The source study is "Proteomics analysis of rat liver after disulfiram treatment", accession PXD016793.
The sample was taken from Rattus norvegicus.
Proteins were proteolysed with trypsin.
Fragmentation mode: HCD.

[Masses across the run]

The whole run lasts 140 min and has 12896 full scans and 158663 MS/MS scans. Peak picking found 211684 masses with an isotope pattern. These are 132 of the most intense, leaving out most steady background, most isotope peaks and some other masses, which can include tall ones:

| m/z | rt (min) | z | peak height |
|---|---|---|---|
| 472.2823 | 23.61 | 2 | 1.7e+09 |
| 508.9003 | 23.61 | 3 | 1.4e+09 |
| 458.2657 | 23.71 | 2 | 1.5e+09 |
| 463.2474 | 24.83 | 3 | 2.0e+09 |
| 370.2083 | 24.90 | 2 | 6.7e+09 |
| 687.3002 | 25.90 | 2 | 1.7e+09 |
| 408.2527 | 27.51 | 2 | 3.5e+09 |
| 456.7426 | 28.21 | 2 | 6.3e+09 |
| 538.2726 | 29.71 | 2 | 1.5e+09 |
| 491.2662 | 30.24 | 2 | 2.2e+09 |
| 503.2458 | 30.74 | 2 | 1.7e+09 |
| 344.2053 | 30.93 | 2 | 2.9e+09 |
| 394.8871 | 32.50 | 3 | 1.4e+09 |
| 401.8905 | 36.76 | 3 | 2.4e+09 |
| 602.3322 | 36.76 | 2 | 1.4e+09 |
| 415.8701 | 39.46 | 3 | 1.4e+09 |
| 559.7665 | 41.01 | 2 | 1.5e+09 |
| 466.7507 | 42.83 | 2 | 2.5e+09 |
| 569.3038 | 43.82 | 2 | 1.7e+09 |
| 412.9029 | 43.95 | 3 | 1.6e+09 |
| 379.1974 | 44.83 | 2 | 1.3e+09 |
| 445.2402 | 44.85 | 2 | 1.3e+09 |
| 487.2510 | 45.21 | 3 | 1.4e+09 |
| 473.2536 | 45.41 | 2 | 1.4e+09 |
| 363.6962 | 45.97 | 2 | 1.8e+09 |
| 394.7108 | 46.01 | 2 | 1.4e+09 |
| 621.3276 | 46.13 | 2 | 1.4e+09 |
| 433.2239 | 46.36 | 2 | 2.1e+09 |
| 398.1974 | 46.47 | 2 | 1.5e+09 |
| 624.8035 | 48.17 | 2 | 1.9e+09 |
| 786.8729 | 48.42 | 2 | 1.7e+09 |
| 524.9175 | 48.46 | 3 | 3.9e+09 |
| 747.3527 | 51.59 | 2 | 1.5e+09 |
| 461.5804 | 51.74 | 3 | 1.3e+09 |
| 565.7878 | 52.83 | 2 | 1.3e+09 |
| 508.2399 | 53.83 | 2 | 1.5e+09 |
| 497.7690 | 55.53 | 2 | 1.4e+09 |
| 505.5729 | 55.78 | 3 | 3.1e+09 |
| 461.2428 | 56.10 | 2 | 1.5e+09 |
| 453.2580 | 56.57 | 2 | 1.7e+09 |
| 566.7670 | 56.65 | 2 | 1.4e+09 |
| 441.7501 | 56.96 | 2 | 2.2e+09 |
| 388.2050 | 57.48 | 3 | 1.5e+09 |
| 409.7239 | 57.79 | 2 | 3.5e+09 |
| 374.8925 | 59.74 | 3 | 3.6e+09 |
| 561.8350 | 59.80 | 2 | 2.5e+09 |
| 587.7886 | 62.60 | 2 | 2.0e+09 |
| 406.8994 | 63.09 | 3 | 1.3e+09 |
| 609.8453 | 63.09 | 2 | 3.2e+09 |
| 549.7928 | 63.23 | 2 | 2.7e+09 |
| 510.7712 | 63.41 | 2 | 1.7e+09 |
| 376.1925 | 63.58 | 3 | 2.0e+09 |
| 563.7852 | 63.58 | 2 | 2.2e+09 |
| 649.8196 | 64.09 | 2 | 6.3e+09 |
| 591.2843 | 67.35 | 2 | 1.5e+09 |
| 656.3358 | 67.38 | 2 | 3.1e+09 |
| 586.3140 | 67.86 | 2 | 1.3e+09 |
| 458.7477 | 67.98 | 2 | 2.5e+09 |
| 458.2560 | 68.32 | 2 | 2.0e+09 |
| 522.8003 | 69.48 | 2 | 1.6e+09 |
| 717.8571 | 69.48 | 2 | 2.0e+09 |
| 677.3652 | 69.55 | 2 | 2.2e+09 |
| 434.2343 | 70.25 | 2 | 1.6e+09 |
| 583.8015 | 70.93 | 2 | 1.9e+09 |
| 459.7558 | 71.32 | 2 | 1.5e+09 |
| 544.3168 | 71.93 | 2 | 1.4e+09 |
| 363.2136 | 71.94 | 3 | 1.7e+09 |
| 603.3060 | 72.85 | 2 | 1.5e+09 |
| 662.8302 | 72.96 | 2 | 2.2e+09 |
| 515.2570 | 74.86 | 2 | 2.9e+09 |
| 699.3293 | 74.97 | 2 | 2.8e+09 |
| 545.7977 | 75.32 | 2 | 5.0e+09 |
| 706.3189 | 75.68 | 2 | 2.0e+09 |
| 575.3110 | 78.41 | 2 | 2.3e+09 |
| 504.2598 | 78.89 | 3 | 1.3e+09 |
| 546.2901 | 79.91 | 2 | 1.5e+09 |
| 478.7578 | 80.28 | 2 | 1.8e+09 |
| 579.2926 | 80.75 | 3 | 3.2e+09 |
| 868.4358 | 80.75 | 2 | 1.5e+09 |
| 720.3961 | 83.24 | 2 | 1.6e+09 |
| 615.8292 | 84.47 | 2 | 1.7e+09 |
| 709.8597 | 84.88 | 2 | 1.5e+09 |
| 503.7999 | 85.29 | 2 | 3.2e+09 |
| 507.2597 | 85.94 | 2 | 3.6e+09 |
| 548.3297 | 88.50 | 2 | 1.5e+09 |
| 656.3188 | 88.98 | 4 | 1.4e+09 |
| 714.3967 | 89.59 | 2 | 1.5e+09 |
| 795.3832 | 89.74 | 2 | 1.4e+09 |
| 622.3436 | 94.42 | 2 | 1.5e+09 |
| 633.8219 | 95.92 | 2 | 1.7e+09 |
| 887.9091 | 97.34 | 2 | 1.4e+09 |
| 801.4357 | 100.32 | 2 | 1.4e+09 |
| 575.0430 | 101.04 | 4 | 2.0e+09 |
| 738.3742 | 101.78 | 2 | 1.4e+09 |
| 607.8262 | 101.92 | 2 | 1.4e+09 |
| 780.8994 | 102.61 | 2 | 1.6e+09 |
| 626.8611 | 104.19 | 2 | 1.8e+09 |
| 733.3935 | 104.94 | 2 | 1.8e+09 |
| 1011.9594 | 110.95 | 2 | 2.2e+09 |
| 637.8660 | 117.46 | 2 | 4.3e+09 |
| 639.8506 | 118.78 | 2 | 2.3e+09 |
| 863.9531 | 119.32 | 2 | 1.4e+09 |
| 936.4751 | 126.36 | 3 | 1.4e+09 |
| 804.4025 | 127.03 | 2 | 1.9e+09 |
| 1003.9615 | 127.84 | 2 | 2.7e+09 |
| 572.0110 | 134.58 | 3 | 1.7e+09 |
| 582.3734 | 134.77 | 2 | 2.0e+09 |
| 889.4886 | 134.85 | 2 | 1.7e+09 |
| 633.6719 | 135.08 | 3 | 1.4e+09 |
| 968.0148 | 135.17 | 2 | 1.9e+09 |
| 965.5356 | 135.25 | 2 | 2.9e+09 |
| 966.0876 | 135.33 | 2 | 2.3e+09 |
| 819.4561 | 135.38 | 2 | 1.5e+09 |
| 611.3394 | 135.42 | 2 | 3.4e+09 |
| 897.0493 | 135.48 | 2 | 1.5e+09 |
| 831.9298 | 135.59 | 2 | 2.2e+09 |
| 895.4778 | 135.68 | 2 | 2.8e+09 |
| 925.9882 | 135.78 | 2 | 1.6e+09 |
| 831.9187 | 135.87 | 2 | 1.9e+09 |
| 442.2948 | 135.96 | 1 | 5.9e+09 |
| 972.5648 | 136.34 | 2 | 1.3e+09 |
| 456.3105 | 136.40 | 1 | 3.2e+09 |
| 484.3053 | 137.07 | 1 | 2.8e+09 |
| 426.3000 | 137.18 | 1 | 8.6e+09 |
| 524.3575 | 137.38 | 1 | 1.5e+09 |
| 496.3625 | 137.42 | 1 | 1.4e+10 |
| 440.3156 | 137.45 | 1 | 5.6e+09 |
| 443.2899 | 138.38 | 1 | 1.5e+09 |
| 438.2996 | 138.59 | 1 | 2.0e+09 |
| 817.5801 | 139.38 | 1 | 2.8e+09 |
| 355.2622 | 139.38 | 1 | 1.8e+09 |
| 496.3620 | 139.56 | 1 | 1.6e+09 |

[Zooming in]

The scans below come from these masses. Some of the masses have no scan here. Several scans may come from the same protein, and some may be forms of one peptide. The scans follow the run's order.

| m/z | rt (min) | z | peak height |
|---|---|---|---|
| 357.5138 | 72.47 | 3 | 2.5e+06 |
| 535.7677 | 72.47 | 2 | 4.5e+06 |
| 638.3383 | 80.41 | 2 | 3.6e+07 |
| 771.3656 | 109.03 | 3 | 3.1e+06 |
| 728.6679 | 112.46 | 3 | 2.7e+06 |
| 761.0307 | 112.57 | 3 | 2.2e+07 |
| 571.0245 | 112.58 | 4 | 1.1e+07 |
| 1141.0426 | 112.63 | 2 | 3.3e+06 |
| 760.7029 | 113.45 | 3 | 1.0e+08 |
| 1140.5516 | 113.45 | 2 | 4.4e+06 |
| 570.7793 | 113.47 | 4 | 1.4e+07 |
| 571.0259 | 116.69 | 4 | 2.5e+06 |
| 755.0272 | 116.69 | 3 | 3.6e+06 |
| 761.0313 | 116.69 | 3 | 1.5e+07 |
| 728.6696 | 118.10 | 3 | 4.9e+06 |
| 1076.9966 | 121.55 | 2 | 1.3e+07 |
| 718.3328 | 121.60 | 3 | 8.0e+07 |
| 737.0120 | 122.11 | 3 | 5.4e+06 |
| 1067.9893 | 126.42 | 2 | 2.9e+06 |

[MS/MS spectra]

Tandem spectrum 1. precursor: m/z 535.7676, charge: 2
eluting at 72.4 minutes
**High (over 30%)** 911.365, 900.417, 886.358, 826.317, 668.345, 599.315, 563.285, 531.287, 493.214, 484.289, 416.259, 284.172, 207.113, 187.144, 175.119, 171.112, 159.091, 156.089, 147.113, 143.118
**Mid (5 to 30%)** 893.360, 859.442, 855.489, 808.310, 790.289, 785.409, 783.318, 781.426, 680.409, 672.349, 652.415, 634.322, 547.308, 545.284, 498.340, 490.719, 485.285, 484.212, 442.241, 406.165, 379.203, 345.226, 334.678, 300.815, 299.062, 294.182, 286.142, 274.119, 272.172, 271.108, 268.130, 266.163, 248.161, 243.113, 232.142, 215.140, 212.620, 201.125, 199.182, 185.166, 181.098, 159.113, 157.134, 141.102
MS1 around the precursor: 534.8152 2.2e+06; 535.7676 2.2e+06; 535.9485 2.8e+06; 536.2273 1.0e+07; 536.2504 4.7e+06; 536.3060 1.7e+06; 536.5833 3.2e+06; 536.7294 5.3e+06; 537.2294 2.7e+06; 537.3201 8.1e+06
Top hit: GLDWSLDHK, probability 98%
From: Regucalcin (Rgn, Q03336)
Fragment annotation: 147.113 is y1 | 284.172 is y2 | 599.315 is y5 | 785.409 is y6 | 900.417 is y7 | 171.112 is b2 | 286.142 is b3 | 266.163 is y2-H2O | 268.130 is b3-H2O | 143.118 is a2 | 159.091 is W immonium

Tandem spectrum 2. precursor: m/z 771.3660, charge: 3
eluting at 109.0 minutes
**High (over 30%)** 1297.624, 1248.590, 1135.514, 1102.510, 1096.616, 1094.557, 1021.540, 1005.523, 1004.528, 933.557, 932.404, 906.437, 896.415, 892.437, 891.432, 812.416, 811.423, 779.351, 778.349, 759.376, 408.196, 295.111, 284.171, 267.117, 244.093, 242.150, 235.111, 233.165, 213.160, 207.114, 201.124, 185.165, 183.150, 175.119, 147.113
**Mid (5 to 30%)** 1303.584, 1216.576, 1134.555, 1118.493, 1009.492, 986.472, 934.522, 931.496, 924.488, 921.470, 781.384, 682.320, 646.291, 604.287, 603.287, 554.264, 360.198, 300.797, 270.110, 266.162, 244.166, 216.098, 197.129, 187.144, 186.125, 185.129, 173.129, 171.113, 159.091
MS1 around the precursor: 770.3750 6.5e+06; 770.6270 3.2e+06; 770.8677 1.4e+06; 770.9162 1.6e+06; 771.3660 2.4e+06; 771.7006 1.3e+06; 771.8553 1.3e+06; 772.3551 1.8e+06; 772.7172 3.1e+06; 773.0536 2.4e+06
Top hit: KYFDQVDISNGLDW[+31.9898]SLDHK, probability 85%; alternatively other, probability 15%
From: Regucalcin (Rgn, Q03336)
Fragment annotation: 147.113 is y1 | 284.171 is y2 | 932.404 is y7 | 1102.510 is y9 | 1216.576 is y10 | 1303.584 is y11 | 554.264 is b4 | 682.320 is b5 | 781.384 is b6 | 896.415 is b7 | 1009.492 is b8 | 266.162 is y2-H2O | 159.091 is W immonium

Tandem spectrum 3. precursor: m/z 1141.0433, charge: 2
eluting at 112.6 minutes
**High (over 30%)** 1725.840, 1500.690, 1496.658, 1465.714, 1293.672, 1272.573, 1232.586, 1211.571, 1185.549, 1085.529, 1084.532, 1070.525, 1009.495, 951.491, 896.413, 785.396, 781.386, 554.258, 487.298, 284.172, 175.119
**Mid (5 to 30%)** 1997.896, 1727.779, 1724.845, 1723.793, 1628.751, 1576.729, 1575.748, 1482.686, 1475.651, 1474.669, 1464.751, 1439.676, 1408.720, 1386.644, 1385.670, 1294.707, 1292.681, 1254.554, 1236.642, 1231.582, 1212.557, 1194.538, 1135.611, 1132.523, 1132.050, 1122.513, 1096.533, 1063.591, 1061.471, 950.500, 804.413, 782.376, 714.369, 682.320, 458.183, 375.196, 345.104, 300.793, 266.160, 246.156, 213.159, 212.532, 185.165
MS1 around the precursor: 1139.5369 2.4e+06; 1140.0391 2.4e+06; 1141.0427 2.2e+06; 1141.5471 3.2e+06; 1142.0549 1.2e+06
Relative to scan 2, this peptide measures about 31.00 Da lighter. Shared peaks include that scan's b4, b5, b6, b7, b8 and y2. Shifted by that mass: scan 2's y10 to 1185.549, y11 to 1272.573.
Top hit: KYFDQVDISN[+0.9840]GLDWSLDHK, probability 99%
From: Regucalcin (Rgn, Q03336)
Fragment annotation: 284.172 is y2 | 785.396 is y6 | 1070.525 is y9 | 1185.549 is y10 | 1272.573 is y11 | 1385.670 is y12 | 1500.690 is y13 | 554.258 is b4 | 682.320 is b5 | 781.386 is b6 | 896.413 is b7 | 1009.495 is b8 | 1096.533 is b9 | 1211.571 is b10 | 1997.896 is b17 | 266.160 is y2-H2O | 1254.554 is y11-H2O | 1482.686 is y13-H2O | 1194.538 is b10-NH3 | 1132.050 is precursor-H2O++ | 1132.523 is precursor-NH3++

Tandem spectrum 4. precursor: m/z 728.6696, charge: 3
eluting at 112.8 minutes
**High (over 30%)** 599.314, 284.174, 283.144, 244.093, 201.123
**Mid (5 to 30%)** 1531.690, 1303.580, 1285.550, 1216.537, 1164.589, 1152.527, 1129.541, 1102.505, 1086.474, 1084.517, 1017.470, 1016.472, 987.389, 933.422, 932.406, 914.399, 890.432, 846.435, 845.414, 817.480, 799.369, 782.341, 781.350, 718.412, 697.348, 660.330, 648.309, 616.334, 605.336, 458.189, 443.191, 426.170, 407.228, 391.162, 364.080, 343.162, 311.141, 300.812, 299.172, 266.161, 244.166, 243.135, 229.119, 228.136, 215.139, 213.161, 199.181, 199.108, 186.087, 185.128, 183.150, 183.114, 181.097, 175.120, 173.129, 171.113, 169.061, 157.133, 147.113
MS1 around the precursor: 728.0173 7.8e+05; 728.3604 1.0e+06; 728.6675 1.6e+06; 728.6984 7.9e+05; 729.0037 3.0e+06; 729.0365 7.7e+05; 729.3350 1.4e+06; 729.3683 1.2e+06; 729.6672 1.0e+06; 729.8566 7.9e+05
Relative to scan 2, this peptide measures about 128.09 Da lighter. Recurring here: that scan's y1, y2, y7, y9 and y11. Shifted by that mass: scan 2's b4 to 426.170 (b3 here).
Top hit: YFDQVDISNGLDW[+31.9898]SLDHK, probability 90%
From: Regucalcin (Rgn, Q03336)
Fragment annotation: 147.113 is y1 | 284.174 is y2 | 599.314 is y5 | 932.406 is y7 | 1102.505 is y9 | 1216.537 is y10 | 1303.580 is y11 | 1531.690 is y13 | 311.141 is b2 | 426.170 is b3 | 266.161 is y2-H2O | 799.369 is y6-H2O | 914.399 is y7-H2O | 458.189 is y7-NH3++ | 1084.517 is y9-H2O | 283.144 is a2 | 343.162 is int. DQV | 391.162 is int. FDQ

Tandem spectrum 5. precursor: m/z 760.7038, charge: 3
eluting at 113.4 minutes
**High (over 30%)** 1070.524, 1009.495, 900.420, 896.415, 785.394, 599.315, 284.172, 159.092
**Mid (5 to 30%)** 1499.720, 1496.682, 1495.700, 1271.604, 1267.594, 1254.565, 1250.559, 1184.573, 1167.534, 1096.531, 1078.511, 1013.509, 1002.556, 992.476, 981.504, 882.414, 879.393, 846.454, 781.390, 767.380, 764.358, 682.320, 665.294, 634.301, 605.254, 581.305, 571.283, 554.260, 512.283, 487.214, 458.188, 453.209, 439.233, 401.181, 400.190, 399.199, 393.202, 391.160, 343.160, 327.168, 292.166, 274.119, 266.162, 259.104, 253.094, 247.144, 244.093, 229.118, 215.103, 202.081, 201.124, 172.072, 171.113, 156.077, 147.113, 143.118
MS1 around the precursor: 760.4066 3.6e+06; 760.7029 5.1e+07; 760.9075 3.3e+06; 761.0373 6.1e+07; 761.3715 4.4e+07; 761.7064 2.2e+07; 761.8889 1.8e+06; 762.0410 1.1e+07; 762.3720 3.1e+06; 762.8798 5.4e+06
Against scan 3, this peptide measures about 0.98 Da lighter. Shared peaks include scan 3's b5, b6, b7, b8, b9, y2, y6 and y9. Moved by the same mass: scan 3's y10 to 1184.573, y11 to 1271.604, y13 to 1499.720.
Top hit: KYFDQVDISNGLDWSLDHK, probability 99%
From: Regucalcin (Rgn, Q03336)
Fragment annotation: 147.113 is y1 | 284.172 is y2 | 399.199 is y3 | 512.283 is y4 | 599.315 is y5 | 785.394 is y6 | 393.202 is y6++ | 900.420 is y7 | 1013.509 is y8 | 1070.524 is y9 | 1184.573 is y10 | 1271.604 is y11 | 1499.720 is y13 | 292.166 is b2 | 439.233 is b3 | 554.260 is b4 | 682.320 is b5 | 781.390 is b6 | 896.415 is b7 | 1009.495 is b8 | 1096.531 is b9 | 1267.594 is b11 | 634.301 is b11++ | 1495.700 is b13 | 266.162 is y2-H2O | 581.305 is y5-H2O | 767.380 is y6-H2O | 882.414 is y7-H2O | 1167.534 is y10-NH3 | 1254.565 is y11-NH3 | 665.294 is b5-NH3 | 764.358 is b6-NH3 | 879.393 is b7-NH3 | 992.476 is b8-NH3 | 1078.511 is b9-H2O | 1250.559 is b11-NH3 | 981.504 is a8 | 143.118 is int. GL-CO | 171.113 is int. GL | 172.072 is int. NG | 201.124 is int. IS | 202.081 is int. SN | 215.103 is int. VD | 229.118 is int. DI | 244.093 is int. DQ | 253.094 is int. DH | 259.104 is int. SNG | 274.119 is int. WS | 343.160 is int. DQV | 391.160 is int. FDQ | 453.209 is int. SLDH | 458.188 is int. DQVD | 159.092 is W immonium

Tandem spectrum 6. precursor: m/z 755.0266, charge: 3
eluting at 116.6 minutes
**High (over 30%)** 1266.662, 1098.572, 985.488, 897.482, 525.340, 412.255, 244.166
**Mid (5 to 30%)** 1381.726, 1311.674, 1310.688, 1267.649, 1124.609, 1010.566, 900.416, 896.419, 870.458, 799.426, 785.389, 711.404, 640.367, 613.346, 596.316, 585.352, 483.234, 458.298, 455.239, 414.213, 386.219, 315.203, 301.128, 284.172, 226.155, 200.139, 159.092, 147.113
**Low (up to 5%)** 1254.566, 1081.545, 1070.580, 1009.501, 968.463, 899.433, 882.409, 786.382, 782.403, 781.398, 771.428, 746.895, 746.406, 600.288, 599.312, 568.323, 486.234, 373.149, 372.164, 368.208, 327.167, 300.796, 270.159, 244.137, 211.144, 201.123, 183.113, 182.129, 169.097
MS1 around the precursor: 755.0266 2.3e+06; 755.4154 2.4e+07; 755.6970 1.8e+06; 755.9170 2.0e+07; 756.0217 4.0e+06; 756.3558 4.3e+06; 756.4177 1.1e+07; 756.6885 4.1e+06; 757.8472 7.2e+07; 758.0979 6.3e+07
Top hit: KYFDQVDISN[-17.0265]GLDWSLDHK, probability 35%; alternatively other, probability 65%
From: Regucalcin (Rgn, Q03336), if the peptide is right
Fragment annotation: 147.113 is y1 | 284.172 is y2 | 599.312 is y5 | 785.389 is y6 | 900.416 is y7 | 1254.566 is y11 | 781.398 is b6 | 896.419 is b7 | 1009.501 is b8 | 882.409 is y7-H2O | 159.092 is W immonium

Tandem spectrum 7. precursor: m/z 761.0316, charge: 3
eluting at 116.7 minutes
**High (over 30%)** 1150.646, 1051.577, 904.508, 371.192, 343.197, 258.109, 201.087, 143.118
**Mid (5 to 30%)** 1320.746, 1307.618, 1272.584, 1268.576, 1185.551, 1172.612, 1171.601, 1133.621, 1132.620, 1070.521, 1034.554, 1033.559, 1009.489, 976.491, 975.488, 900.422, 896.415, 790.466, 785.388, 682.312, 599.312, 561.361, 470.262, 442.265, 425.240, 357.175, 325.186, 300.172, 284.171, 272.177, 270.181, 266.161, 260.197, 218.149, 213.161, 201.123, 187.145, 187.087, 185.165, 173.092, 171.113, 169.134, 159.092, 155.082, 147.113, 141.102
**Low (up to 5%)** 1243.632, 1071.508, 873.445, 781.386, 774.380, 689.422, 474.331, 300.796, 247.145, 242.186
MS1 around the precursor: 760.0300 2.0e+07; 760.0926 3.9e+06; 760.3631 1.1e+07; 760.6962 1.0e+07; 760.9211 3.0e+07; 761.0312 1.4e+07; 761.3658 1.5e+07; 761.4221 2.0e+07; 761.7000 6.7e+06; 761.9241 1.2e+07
The same neutral mass as scan 3, at another charge, but 4 min later. The peaks in common include that scan's b6, b7, b8, y2, y6, y9, y10 and y11.
Top hit: KYFDQVDISN[+0.9840]GLDWSLDHK, probability 85%; alternatively other, probability 15%
From: Regucalcin (Rgn, Q03336)
Fragment annotation: 147.113 is y1 | 284.171 is y2 | 599.312 is y5 | 785.388 is y6 | 900.422 is y7 | 1070.521 is y9 | 1185.551 is y10 | 1272.584 is y11 | 682.312 is b5 | 781.386 is b6 | 896.415 is b7 | 1009.489 is b8 | 1268.576 is b11 | 266.161 is y2-H2O | 159.092 is W immonium

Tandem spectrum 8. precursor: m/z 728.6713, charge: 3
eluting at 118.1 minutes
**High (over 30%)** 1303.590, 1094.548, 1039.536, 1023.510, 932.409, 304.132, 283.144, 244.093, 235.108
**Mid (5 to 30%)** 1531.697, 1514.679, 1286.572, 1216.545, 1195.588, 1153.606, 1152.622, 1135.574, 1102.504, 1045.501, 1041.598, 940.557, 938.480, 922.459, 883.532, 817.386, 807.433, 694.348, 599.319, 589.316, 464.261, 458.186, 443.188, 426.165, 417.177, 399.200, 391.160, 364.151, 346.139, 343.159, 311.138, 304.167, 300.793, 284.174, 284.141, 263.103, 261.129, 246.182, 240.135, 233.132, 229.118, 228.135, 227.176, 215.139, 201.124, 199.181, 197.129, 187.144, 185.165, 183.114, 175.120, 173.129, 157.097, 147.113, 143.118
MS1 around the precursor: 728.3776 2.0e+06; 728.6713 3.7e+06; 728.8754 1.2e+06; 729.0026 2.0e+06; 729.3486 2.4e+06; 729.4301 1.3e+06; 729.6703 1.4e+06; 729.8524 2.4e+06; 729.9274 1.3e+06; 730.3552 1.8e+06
The same precursor as scan 4, but 5 min later. The peaks in common include that scan's y1, y2, y5, y7, y9, y10, y11 and y13.
Top hit: YFDQVDISNGLDW[+31.9898]SLDHK, probability 90%
From: Regucalcin (Rgn, Q03336)
Fragment annotation: 147.113 is y1 | 284.174 is y2 | 399.200 is y3 | 599.319 is y5 | 817.386 is y6 | 932.409 is y7 | 1045.501 is y8 | 1102.504 is y9 | 1216.545 is y10 | 1303.590 is y11 | 1531.697 is y13 | 311.138 is b2 | 426.165 is b3 | 1286.572 is y11-NH3 | 1514.679 is y13-NH3 | 283.144 is a2 | 343.159 is int. DQV | 391.160 is int. FDQ | 458.186 is int. DQVD

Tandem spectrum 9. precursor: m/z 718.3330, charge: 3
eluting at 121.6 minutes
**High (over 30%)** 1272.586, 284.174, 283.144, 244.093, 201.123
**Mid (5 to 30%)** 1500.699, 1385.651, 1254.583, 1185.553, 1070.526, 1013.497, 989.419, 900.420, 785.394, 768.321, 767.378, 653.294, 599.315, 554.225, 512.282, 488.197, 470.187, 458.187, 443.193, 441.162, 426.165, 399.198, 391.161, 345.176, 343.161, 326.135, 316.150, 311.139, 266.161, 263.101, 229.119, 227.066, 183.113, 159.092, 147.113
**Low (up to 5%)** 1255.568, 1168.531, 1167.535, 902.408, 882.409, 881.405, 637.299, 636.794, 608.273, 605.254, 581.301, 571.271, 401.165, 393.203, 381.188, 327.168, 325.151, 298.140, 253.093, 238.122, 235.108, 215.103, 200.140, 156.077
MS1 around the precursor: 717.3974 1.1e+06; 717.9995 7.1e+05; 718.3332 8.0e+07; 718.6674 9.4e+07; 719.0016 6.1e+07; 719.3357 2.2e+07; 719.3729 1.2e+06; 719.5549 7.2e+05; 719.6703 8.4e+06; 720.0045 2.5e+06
Compared with scan 3, the neutral mass is about 128.09 Da lighter. The peaks in common include that scan's y2, y6, y9, y10, y11 and y13. Shifted by that mass: that scan's b4 to 426.165 (b3 here), b5 to 554.225 (b4 here), b6 to 653.294 (b5 here), b7 to 768.321 (b6 here), b8 to 881.405 (b7 here).
Top hit: YFDQVDISN[+0.9840]GLDWSLDHK, probability 99%
From: Regucalcin (Rgn, Q03336)
Fragment annotation: 147.113 is y1 | 284.174 is y2 | 399.198 is y3 | 512.282 is y4 | 599.315 is y5 | 785.394 is y6 | 393.203 is y6++ | 900.420 is y7 | 1013.497 is y8 | 1070.526 is y9 | 1185.553 is y10 | 1272.586 is y11 | 636.794 is y11++ | 1500.699 is y13 | 311.139 is b2 | 426.165 is b3 | 554.225 is b4 | 653.294 is b5 | 768.321 is b6 | 881.405 is b7 | 266.161 is y2-H2O | 381.188 is y3-H2O | 581.301 is y5-H2O | 767.378 is y6-H2O | 882.409 is y7-H2O | 1167.535 is y10-H2O | 1168.531 is y10-NH3 | 1254.583 is y11-H2O | 1255.568 is y11-NH3 | 283.144 is a2 | 183.113 is int. IS-H2O | 201.123 is int. IS | 215.103 is int. VD | 229.119 is int. DI | 235.108 is int. FD-CO | 244.093 is int. DQ | 253.093 is int. DH | 263.101 is int. FD | 298.140 is int. DIS-H2O | 316.150 is int. DIS | 343.161 is int. DQV | 391.161 is int. FDQ | 401.165 is int. N[+0.9840]GLD | 458.187 is int. DQVD | 159.092 is W immonium | 637.299 is y11++ M+1

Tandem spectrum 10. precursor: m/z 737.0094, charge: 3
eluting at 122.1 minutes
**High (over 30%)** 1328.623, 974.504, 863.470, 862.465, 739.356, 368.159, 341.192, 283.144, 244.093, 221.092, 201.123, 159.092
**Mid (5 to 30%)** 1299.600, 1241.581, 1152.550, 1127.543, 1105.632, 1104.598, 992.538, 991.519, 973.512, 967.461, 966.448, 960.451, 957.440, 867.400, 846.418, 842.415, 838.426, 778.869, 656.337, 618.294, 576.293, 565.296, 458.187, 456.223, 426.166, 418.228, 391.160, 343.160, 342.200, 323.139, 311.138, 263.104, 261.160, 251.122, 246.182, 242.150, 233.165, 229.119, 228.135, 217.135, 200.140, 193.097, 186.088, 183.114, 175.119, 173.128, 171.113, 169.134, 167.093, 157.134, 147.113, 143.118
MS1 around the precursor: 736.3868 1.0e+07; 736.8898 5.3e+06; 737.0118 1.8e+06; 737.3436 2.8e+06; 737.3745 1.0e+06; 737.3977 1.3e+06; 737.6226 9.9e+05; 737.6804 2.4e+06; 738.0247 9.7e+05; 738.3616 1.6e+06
Against scan 8, the neutral mass is about 25.01 Da heavier. Shared peaks include scan 8's b2, b3 and y1. Shifted by that mass: scan 8's y6 to 842.415, y7 to 957.440, y9 to 1127.543, y10 to 1241.581, y11 to 1328.623.
Top hit: YFDQVDISNGLDWSLDH[+57.0215]K, probability 90%
From: Regucalcin (Rgn, Q03336)
Fragment annotation: 147.113 is y1 | 341.192 is y2 | 456.223 is y3 | 656.337 is y5 | 842.415 is y6 | 957.440 is y7 | 1127.543 is y9 | 1241.581 is y10 | 1328.623 is y11 | 778.869 is y13++ | 311.138 is b2 | 426.166 is b3 | 283.144 is a2 | 343.160 is int. DQV | 391.160 is int. FDQ | 458.187 is int. DQVD | 159.092 is W immonium

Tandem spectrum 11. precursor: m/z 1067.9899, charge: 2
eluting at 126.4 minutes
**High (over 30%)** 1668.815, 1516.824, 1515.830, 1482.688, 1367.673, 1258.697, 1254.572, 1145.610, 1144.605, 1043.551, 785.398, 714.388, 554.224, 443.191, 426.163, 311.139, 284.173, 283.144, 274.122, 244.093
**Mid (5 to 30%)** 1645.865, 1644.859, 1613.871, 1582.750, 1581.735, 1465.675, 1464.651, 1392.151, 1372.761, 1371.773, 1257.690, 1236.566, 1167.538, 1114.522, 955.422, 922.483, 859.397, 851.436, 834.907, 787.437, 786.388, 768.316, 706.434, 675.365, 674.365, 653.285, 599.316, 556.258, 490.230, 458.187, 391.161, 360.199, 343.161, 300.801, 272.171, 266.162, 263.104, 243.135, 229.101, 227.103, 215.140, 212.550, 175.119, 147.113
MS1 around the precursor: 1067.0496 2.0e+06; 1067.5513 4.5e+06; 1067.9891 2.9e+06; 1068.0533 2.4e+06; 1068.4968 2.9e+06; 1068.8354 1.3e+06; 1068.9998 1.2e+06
Relative to scan 10, this peptide measures about 74.04 Da lighter. Shared peaks include that scan's b2, b3 and y1. Shifted by that mass: that scan's y10 to 1167.538, y11 to 1254.572.
Top hit: YFDQVDISN[-17.0265]GLDWSLDHK, probability 70%; alternatively other, probability 30%
From: Regucalcin (Rgn, Q03336), if the peptide is right
Fragment annotation: 147.113 is y1 | 284.173 is y2 | 599.316 is y5 | 785.398 is y6 | 1167.538 is y10 | 1254.572 is y11 | 1367.673 is y12 | 1482.688 is y13 | 1581.735 is y14 | 311.139 is b2 | 426.163 is b3 | 554.224 is b4 | 653.285 is b5 | 768.316 is b6 | 266.162 is y2-H2O | 1236.566 is y11-H2O | 1464.651 is y13-H2O | 1465.675 is y13-NH3 | 283.144 is a2 | 343.161 is int. DQV | 391.161 is int. FDQ | 458.187 is int. DQVD | 490.230 is int. FDQV | 1582.750 is y14 M+1

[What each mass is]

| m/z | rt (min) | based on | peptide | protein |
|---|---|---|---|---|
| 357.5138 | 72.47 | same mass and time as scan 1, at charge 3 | GLDWSLDHK | Rgn |
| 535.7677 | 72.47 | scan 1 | GLDWSLDHK | Rgn |
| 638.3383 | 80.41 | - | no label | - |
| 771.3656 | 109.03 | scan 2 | KYFDQVDISNGLDW[+31.9898]SLDHK | Rgn |
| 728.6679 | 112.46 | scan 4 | YFDQVDISNGLDW[+31.9898]SLDHK | Rgn |
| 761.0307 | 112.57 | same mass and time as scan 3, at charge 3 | KYFDQVDISN[+0.9840]GLDWSLDHK | Rgn |
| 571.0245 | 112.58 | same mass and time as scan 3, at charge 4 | KYFDQVDISN[+0.9840]GLDWSLDHK | Rgn |
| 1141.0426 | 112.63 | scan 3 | KYFDQVDISN[+0.9840]GLDWSLDHK | Rgn |
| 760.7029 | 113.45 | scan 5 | KYFDQVDISNGLDWSLDHK | Rgn |
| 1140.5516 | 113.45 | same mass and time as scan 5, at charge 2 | KYFDQVDISNGLDWSLDHK | Rgn |
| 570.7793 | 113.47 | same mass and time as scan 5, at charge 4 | KYFDQVDISNGLDWSLDHK | Rgn |
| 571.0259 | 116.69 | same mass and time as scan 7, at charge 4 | KYFDQVDISN[+0.9840]GLDWSLDHK | Rgn |
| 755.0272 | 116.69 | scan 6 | KYFDQVDISN[-17.0265]GLDWSLDHK (only a guess) | Rgn, if the peptide is right |
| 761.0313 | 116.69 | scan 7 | KYFDQVDISN[+0.9840]GLDWSLDHK | Rgn |
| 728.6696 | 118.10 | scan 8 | YFDQVDISNGLDW[+31.9898]SLDHK | Rgn |
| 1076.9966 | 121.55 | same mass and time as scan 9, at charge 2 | YFDQVDISN[+0.9840]GLDWSLDHK | Rgn |
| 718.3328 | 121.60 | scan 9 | YFDQVDISN[+0.9840]GLDWSLDHK | Rgn |
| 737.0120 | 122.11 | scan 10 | YFDQVDISNGLDWSLDH[+57.0215]K | Rgn |
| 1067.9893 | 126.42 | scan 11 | YFDQVDISN[-17.0265]GLDWSLDHK (uncertain) | Rgn, if the peptide is right |

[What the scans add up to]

- Scans 1, 2, 3, 4, 5, 7, 8, 9 and 10: 3 peptides of Regucalcin (Rgn, Q03336). These scans cover residues 145-163 of its 299 residues. Scans 6 and 11 may belong here too.